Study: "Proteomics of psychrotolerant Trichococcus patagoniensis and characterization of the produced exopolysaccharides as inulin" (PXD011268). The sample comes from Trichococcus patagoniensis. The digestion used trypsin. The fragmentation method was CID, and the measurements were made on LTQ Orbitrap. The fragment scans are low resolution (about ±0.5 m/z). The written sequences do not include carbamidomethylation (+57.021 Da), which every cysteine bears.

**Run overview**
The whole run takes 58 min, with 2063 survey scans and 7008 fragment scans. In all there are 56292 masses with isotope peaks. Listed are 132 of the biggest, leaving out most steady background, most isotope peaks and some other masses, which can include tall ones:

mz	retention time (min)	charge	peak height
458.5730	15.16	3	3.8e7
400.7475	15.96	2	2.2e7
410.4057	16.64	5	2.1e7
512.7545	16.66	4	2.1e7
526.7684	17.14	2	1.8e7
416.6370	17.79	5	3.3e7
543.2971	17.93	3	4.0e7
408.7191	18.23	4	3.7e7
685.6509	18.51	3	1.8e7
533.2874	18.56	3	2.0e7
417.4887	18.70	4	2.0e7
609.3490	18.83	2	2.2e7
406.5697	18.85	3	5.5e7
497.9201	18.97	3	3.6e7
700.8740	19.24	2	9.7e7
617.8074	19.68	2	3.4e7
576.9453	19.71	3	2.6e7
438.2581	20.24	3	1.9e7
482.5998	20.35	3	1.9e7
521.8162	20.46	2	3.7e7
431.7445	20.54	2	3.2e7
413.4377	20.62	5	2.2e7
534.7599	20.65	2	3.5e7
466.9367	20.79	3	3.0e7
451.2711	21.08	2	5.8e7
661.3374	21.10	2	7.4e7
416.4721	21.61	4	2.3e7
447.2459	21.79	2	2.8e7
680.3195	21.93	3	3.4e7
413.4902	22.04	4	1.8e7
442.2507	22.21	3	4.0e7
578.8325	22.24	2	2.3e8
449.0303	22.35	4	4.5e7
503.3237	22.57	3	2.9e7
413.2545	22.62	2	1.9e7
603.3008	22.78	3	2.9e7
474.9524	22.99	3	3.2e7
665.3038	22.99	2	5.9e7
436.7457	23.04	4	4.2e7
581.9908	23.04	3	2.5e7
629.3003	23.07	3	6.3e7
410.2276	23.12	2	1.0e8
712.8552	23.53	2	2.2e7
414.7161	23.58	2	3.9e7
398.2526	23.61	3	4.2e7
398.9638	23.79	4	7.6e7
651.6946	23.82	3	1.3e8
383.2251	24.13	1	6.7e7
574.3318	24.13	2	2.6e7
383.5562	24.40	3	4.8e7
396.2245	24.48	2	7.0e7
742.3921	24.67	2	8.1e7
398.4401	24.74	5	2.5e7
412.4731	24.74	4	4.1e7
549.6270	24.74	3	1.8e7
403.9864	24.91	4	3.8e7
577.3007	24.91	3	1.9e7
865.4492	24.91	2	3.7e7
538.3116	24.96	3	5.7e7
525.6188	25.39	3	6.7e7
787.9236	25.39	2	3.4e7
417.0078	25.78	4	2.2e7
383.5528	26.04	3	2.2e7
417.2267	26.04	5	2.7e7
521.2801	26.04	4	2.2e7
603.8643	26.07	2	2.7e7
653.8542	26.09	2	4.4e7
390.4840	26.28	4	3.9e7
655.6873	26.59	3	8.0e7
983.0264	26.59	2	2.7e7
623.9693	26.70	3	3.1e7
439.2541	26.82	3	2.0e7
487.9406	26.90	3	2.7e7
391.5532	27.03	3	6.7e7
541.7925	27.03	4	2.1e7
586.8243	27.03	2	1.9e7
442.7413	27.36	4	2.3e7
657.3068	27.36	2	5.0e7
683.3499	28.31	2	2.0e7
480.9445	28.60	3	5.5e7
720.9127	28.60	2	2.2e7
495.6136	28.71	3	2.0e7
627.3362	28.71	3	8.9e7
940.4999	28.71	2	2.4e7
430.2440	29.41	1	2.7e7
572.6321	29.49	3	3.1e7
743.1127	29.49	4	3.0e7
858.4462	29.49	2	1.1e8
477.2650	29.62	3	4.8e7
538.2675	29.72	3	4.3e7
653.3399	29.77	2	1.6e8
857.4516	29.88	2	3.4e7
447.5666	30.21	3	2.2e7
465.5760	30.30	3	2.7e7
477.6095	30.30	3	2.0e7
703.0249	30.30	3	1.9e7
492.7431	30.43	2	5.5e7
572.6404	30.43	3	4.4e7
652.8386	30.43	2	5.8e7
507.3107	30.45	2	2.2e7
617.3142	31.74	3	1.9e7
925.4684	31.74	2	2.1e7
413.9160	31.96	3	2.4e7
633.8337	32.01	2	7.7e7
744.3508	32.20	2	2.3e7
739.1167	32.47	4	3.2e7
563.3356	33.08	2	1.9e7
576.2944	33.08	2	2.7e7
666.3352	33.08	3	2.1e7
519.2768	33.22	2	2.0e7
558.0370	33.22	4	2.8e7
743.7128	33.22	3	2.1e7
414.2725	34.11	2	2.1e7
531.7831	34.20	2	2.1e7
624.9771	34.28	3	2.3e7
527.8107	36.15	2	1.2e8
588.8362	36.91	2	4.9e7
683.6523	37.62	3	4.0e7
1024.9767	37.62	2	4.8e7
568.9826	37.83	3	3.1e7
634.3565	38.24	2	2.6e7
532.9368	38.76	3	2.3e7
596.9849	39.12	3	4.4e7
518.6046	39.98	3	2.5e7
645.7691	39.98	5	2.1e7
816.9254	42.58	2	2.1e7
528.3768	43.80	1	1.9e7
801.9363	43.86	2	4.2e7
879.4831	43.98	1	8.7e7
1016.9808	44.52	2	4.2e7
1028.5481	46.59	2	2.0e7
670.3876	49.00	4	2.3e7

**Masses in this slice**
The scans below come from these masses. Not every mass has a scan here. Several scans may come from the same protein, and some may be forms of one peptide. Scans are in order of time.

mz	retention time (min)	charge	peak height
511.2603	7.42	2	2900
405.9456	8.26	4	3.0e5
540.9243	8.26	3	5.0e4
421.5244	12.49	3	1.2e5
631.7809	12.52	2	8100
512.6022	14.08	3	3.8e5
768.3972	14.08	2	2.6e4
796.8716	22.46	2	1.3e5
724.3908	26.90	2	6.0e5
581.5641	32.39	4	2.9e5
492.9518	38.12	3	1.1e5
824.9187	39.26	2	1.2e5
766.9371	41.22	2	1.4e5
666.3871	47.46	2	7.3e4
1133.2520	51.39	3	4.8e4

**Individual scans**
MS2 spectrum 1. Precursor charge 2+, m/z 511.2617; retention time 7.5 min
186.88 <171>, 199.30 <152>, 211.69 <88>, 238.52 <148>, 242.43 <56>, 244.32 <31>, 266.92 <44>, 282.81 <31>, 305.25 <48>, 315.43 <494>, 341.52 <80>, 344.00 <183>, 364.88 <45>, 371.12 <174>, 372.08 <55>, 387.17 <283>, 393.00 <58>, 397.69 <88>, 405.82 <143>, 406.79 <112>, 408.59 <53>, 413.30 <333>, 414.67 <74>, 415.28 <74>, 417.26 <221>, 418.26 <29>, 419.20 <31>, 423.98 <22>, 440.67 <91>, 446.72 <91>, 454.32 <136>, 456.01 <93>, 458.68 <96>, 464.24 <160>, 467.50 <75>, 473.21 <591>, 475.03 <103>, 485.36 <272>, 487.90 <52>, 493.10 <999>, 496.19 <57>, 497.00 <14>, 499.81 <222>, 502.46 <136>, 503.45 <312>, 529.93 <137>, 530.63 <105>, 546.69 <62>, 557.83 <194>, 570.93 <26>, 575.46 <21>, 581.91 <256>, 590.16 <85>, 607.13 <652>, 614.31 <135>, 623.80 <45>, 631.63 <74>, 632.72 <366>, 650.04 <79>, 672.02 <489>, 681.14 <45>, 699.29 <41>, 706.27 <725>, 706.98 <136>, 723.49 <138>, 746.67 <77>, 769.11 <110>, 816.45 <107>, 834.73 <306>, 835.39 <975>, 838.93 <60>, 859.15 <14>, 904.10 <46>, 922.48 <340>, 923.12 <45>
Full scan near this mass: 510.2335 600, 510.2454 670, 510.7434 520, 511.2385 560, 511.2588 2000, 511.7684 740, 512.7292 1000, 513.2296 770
First choice: VSEVNSTSAK
How sure: near certain, 99%
From: Cell shape-determining protein MreC (C8U37_101154, A0A2T5IR64)
Peak labels: 186.88 [b2]; 387.17 [a4]; 415.28 [b4]; 475.03 [y5-H2O]; 493.10 [y5]; 502.46 [precursor-H2O²⁺]; 590.16 [y6-NH3]; 607.13 [y6]; 699.29 [b7-H2O]; 706.27 [y7]; 835.39 [y8]; 922.48 [y9]

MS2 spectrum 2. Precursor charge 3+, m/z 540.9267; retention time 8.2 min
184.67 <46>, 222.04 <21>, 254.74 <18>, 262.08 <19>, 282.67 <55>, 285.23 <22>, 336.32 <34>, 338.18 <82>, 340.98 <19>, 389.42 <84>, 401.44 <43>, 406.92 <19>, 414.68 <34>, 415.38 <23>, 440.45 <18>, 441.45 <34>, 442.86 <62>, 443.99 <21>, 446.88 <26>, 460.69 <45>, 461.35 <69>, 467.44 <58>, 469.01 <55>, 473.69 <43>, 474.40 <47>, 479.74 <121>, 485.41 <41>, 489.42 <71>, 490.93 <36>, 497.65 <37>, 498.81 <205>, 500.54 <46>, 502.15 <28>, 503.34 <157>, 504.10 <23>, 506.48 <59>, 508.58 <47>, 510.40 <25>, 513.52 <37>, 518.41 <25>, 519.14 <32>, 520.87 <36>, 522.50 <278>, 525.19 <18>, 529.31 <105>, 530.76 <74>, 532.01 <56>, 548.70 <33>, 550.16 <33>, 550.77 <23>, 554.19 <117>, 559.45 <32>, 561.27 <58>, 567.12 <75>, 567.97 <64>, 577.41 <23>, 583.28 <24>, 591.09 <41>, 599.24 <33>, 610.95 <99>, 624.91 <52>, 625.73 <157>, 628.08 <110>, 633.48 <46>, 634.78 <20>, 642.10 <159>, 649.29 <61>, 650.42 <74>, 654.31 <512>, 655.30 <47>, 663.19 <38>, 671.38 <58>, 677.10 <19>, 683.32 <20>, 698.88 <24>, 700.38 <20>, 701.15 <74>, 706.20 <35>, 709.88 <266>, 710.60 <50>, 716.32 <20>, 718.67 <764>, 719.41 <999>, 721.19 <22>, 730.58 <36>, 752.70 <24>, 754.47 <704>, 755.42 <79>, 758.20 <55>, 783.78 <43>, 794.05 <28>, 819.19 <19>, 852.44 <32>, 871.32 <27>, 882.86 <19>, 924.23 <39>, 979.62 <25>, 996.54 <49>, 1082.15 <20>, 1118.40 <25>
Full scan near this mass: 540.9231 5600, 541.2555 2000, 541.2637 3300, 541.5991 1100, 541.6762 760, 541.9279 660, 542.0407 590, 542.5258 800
First choice: LAESSHNKEASEYR
How sure: near certain, 99%
From: Glutamate racemase (murI, A0A2T5IKJ9)
Peak labels: 338.18 [y2]; 401.44 [b4]; 467.44 [y3]; 479.74 [y12³⁺]; 498.81 [y8²⁺ or b9²⁺]; 503.34 [y13³⁺]; 554.19 [y4]; 610.95 [y10²⁺]; 654.31 [y11²⁺]; 709.88 [y12-H2O²⁺]; 718.67 [y12²⁺]; 754.47 [y6]; 755.42 [y6 iso1]

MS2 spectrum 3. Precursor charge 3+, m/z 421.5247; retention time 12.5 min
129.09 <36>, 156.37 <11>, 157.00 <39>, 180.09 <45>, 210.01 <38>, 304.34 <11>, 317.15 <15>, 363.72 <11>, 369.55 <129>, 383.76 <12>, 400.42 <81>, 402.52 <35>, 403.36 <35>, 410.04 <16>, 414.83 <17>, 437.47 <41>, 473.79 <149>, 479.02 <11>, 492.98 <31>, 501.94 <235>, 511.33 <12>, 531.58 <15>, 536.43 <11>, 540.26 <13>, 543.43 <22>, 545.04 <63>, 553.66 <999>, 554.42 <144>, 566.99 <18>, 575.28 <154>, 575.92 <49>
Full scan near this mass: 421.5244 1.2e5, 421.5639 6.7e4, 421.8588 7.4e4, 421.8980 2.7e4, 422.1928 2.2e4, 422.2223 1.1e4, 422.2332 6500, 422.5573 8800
First choice: GVCYHDGAVER
How sure: near certain, 99%
From: Ribokinase (rbsK, A0A2T5INJ7)
Peak labels: 129.09 [a2]; 369.55 [y9³⁺]; 473.79 [y8²⁺]; 553.66 [y9²⁺]

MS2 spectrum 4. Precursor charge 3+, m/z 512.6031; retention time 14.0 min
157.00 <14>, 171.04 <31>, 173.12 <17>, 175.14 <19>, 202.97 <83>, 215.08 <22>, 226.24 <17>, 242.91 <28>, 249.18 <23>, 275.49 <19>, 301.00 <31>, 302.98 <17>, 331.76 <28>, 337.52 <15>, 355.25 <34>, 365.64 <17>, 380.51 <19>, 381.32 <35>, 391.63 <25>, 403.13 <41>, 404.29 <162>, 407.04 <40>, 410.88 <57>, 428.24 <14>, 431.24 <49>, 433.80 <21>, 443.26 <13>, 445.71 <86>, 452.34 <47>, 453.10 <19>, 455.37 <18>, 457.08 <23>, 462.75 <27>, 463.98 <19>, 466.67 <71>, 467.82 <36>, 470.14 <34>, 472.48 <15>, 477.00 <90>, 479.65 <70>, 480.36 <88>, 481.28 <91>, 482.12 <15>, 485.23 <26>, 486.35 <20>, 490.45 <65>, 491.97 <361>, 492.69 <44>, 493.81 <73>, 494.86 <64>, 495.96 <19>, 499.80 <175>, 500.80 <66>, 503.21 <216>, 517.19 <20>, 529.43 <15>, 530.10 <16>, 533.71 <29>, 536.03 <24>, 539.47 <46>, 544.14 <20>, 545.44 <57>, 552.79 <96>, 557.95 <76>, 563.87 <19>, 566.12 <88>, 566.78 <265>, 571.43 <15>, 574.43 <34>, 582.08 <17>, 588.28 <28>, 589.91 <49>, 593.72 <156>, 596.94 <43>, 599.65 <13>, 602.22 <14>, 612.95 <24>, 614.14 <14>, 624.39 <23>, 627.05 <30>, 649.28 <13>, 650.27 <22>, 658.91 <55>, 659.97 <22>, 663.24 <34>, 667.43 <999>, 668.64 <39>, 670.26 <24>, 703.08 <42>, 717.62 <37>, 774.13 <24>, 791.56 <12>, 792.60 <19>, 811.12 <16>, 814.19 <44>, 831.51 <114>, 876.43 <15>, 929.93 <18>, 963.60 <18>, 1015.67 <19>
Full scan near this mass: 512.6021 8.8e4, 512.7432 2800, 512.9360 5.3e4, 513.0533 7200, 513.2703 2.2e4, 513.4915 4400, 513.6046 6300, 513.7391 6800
First choice: TTFGGKGANQAVASAR
How sure: near certain, 99%
From: Ribokinase (rbsK, A0A2T5INJ7)
Peak labels: 202.97 [b2]; 404.29 [y4]; 407.04 [b4]; 485.23 [y5-H2O]; 503.21 [y5]; 566.78 [b12²⁺]; 667.43 [y14²⁺]

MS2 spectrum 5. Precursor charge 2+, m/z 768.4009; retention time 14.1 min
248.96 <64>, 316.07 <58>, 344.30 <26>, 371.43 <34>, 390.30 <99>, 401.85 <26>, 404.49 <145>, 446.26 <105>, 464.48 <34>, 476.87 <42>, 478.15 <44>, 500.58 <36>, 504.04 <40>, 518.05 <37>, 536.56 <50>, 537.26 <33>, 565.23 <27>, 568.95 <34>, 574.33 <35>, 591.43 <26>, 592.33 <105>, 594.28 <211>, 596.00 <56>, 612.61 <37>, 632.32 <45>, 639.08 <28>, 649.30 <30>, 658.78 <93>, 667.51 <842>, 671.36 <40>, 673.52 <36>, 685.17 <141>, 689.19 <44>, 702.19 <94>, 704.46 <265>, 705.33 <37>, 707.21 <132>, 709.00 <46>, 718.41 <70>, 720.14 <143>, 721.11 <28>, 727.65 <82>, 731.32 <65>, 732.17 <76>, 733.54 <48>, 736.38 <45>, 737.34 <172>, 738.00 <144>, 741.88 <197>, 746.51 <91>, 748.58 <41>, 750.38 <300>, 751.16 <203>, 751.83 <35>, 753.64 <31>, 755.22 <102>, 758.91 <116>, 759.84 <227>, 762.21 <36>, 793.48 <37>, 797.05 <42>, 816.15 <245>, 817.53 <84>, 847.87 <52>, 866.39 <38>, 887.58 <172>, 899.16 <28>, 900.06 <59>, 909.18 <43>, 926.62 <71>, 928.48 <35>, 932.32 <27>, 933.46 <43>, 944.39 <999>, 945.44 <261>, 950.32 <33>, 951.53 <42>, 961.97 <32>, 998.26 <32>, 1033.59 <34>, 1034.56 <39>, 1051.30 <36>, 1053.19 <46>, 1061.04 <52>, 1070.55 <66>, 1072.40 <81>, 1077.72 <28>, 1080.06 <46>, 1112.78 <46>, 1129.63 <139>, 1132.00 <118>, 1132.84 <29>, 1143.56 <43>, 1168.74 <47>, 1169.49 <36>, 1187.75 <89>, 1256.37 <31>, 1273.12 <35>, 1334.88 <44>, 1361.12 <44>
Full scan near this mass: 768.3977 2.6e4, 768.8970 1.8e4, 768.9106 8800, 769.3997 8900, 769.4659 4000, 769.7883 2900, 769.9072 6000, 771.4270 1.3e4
First choice: TTFGGKGANQAVASAR
How sure: near certain, 99%
From: Ribokinase (rbsK, A0A2T5INJ7)
Peak labels: 446.26 [b5-H2O]; 592.33 [b6]; 632.32 [b7-NH3]; 649.30 [b7]; 667.51 [y14²⁺]; 702.19 [y7 or b8-H2O]; 720.14 [b8]; 721.11 [b8 iso1]; 816.15 [y8 or b9-H2O]; 887.58 [y9]; 944.39 [y10]; 1033.59 [b11]; 1072.40 [y11]; 1129.63 [y12]

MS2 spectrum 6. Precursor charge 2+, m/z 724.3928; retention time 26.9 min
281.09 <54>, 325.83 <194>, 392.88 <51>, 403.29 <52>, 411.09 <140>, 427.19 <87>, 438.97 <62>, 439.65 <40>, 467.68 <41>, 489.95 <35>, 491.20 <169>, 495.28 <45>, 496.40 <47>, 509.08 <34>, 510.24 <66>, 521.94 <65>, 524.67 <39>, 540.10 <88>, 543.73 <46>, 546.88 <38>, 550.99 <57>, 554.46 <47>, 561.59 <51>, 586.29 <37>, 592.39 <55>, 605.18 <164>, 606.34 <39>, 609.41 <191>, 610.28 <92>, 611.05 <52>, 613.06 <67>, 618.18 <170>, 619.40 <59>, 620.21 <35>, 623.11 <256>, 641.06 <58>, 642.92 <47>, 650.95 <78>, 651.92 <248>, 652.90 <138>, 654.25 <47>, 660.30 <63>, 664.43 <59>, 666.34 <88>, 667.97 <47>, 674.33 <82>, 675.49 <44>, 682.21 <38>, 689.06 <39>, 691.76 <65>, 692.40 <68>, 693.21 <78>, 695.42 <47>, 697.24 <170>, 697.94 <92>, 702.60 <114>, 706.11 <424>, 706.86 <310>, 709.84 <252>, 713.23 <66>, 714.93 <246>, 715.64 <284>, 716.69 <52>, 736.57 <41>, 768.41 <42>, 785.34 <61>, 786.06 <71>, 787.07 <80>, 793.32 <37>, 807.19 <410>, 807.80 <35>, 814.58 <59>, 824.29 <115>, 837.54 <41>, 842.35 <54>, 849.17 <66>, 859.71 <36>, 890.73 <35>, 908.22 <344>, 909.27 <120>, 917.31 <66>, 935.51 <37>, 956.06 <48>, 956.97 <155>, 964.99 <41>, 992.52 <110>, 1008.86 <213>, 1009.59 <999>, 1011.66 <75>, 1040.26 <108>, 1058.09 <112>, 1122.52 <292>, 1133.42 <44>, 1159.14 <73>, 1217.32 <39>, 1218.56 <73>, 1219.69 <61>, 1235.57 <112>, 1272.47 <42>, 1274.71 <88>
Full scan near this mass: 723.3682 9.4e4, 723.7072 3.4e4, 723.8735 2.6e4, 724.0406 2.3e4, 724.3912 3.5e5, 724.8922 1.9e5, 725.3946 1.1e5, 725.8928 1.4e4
First choice: VLLLTTSNDTTNR
How sure: near certain, 99%
From: Cell shape-determining protein MreC (C8U37_101154, A0A2T5IR64)
Peak labels: 491.20 [y4]; 540.10 [b5]; 609.41 [y11-H2O²⁺]; 618.18 [y11²⁺]; 715.64 [precursor-H2O²⁺]; 807.19 [y7]; 824.29 [b8-H2O]; 842.35 [b8]; 908.22 [y8]; 909.27 [y8 iso1]; 1009.59 [y9]; 1122.52 [y10]; 1218.56 [y11-NH3]; 1219.69 [y11-NH3 iso1]; 1235.57 [y11]

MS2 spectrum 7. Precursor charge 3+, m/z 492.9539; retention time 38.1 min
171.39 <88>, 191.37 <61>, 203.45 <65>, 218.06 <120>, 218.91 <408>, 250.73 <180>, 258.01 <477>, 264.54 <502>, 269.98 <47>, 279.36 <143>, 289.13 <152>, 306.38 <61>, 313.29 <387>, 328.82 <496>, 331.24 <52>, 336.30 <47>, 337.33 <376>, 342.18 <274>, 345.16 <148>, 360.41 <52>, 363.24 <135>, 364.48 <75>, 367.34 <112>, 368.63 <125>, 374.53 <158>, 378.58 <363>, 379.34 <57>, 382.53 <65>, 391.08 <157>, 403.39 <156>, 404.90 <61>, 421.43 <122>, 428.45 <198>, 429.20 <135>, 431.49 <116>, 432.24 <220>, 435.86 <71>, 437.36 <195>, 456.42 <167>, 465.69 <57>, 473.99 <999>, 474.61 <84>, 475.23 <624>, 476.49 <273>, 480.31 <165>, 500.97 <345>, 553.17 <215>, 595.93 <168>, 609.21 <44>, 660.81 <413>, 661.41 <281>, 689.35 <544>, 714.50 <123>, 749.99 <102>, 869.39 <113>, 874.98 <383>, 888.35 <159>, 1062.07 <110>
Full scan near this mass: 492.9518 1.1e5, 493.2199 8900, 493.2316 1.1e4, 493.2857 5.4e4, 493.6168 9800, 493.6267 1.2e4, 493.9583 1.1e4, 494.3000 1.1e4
First choice: unassigned

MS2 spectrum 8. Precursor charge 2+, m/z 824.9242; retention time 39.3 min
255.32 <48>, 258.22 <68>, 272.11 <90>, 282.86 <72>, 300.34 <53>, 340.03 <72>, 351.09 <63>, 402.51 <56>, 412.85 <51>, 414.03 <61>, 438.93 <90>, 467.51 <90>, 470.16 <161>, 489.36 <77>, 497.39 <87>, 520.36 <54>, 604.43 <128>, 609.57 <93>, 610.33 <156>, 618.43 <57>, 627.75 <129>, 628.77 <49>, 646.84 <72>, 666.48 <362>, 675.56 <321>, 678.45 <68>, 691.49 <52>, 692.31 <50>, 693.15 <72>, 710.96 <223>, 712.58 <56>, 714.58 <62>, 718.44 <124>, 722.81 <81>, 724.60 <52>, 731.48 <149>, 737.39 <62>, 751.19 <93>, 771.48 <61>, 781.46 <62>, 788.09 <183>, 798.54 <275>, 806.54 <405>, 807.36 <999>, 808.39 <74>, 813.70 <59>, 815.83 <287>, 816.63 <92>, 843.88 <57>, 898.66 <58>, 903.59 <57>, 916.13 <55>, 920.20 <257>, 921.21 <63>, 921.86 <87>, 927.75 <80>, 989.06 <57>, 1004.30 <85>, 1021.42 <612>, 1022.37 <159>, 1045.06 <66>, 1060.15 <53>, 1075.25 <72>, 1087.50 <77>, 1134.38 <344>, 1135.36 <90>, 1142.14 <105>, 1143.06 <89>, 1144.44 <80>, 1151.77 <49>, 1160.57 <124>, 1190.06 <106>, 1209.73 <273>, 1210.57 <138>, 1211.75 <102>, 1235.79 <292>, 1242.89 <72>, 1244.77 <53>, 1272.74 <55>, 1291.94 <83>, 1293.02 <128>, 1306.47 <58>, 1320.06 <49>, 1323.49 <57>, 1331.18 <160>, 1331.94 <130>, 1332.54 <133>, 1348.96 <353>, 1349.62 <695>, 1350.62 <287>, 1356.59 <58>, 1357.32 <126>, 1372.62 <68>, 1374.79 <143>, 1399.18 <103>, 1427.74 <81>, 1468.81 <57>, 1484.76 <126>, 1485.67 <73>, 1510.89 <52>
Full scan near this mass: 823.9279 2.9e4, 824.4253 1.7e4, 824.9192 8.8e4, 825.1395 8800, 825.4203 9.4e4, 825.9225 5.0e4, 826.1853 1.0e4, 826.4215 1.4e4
First choice: no confident match

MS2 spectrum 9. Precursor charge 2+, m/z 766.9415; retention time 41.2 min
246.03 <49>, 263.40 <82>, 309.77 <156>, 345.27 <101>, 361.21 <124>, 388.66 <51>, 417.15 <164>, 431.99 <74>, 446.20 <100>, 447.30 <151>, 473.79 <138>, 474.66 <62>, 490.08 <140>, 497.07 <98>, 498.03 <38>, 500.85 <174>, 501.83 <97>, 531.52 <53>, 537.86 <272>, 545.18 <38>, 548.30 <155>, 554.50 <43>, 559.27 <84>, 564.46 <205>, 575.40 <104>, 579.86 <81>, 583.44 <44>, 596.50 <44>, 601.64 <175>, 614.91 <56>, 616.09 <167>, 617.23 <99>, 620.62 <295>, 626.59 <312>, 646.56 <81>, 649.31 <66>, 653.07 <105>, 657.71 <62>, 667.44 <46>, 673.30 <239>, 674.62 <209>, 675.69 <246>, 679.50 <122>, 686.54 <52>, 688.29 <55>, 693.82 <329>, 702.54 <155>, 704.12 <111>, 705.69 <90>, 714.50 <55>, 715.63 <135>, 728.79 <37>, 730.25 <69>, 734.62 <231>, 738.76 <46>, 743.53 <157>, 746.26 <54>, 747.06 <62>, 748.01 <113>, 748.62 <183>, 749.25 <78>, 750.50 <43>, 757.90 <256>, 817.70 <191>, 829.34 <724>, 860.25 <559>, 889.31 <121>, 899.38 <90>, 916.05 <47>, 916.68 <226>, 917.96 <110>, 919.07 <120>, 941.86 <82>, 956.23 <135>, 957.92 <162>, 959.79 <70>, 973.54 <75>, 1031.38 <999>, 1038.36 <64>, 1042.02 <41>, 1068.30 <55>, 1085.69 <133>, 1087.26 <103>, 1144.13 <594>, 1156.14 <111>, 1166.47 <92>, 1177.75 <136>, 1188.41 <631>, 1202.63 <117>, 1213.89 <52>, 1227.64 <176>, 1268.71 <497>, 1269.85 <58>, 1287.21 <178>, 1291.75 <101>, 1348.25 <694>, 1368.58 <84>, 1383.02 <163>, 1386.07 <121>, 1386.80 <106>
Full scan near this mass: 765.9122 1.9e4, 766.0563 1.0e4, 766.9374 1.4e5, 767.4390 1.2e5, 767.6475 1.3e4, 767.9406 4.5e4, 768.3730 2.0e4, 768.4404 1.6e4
First choice: AIGFIDSGVGGLTVVK
How sure: near certain, 99%
From: Glutamate racemase (murI, A0A2T5IKJ9)
Peak labels: 246.03 [y2]; 345.27 [y3]; 446.20 [y4]; 559.27 [y5]; 616.09 [y6]; 673.30 [y7]; 704.12 [b7]; 757.90 [precursor-H2O²⁺]; 829.34 [y9]; 860.25 [b9]; 899.38 [y10-NH3 or b10-H2O]; 956.23 [b11-H2O]; 1031.38 [y11]; 1087.26 [b12]; 1188.41 [b13]; 1291.75 [y13]; 1348.25 [y14]; 1368.58 [b15-H2O]

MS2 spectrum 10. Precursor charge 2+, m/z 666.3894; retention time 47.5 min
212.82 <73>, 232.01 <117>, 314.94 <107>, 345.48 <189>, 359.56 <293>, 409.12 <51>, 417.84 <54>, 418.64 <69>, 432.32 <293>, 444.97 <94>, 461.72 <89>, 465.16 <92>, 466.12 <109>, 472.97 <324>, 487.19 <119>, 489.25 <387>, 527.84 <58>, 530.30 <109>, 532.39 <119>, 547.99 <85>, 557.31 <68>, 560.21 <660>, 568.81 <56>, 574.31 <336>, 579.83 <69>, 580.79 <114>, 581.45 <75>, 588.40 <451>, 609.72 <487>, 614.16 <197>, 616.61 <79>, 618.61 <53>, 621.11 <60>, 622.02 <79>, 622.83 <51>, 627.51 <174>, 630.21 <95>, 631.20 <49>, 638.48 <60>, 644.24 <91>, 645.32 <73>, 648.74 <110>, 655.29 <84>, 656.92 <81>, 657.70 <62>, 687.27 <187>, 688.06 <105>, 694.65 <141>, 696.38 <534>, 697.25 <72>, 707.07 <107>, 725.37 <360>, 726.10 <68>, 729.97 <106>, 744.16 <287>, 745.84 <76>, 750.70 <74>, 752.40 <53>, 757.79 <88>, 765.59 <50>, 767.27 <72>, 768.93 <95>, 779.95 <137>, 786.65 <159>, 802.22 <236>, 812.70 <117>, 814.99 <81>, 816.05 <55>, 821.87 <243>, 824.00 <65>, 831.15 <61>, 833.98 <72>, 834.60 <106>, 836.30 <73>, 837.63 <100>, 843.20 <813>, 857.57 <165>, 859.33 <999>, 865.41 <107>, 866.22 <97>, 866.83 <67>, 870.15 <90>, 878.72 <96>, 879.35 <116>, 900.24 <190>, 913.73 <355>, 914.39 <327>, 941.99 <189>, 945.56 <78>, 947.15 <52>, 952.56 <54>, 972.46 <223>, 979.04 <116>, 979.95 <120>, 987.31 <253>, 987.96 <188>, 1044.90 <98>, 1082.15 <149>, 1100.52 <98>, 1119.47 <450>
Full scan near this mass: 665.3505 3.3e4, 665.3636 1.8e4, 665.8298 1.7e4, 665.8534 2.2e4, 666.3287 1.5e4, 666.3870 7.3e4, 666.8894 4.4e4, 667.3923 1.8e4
First choice: VLFIGDVVGSIGR
How sure: near certain, 99%
From: Metallophosphoesterase (C8U37_10740, A0A2T5ILI5)
Peak labels: 232.01 [y2]; 432.32 [y4]; 472.97 [b4]; 489.25 [y5]; 530.30 [b5]; 560.21 [y11²⁺]; 588.40 [y6]; 687.27 [y7]; 744.16 [b7]; 802.22 [y8]; 843.20 [b8]; 859.33 [y9]; 900.24 [b9]; 972.46 [y10]; 987.31 [b10]; 1100.52 [b11]; 1119.47 [y11]

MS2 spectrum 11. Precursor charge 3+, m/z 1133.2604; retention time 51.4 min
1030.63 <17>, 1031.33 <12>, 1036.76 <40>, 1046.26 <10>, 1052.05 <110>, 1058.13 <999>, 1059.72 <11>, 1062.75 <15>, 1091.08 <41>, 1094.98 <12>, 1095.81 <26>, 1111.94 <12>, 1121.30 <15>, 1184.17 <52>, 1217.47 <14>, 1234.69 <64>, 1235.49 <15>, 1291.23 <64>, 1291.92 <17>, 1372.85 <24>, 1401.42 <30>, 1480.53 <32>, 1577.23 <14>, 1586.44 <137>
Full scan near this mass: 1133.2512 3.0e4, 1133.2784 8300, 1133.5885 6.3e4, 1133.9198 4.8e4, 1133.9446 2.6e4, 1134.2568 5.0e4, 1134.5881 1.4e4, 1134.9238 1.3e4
First choice: ILPDGTGYLTDAGM[+15.9949]TGAYDSILGVEKEIIIQK
How sure: very likely, 90%
From: Metallophosphoesterase (C8U37_10740, A0A2T5ILI5)
Peak labels: 1052.05 [y30-H2O³⁺]; 1058.13 [y30³⁺]; 1091.08 [y20²⁺]; 1095.81 [y31³⁺]; 1184.17 [y22²⁺]; 1234.69 [y23²⁺]; 1291.23 [y24²⁺]; 1372.85 [y25²⁺]; 1401.42 [y26²⁺]; 1480.53 [y28²⁺]; 1586.44 [y30²⁺]

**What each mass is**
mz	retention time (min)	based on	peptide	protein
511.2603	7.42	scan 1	VSEVNSTSAK	Cell shape-determining protein MreC (A0A2T5IR64)
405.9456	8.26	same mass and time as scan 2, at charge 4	LAESSHNKEASEYR	murI
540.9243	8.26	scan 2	LAESSHNKEASEYR	murI
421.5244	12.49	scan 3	GVCYHDGAVER	rbsK
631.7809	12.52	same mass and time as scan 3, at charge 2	GVCYHDGAVER	rbsK
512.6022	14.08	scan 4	TTFGGKGANQAVASAR	rbsK
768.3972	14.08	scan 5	TTFGGKGANQAVASAR	rbsK
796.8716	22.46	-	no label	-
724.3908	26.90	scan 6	VLLLTTSNDTTNR	Cell shape-determining protein MreC (A0A2T5IR64)
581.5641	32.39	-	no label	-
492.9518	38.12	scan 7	no label	-
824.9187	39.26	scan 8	no label	-
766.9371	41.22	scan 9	AIGFIDSGVGGLTVVK	murI
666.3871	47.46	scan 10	VLFIGDVVGSIGR	Metallophosphoesterase (A0A2T5ILI5)
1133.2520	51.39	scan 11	ILPDGTGYLTDAGM[+15.9949]TGAYDSILGVEKEIIIQK	Metallophosphoesterase (A0A2T5ILI5)

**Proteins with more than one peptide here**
- Scans 1 and 6: 2 peptides of Cell shape-determining protein MreC (C8U37_101154, A0A2T5IR64). These scans cover residues 162-184 of its 284 residues.
- Scans 2 and 9: 2 peptides of Glutamate racemase (murI, A0A2T5IKJ9). These scans cover residues 5-20 and 224-237 of its 274 residues.
- Scans 3, 4 and 5: 2 peptides of Ribokinase (rbsK, A0A2T5INJ7). These scans cover residues 35-50 and 215-225 of its 301 residues.
- Scans 10 and 11: 2 peptides of Metallophosphoesterase (C8U37_10740, A0A2T5ILI5). These scans cover residues 3-15 and 185-216 of its 268 residues.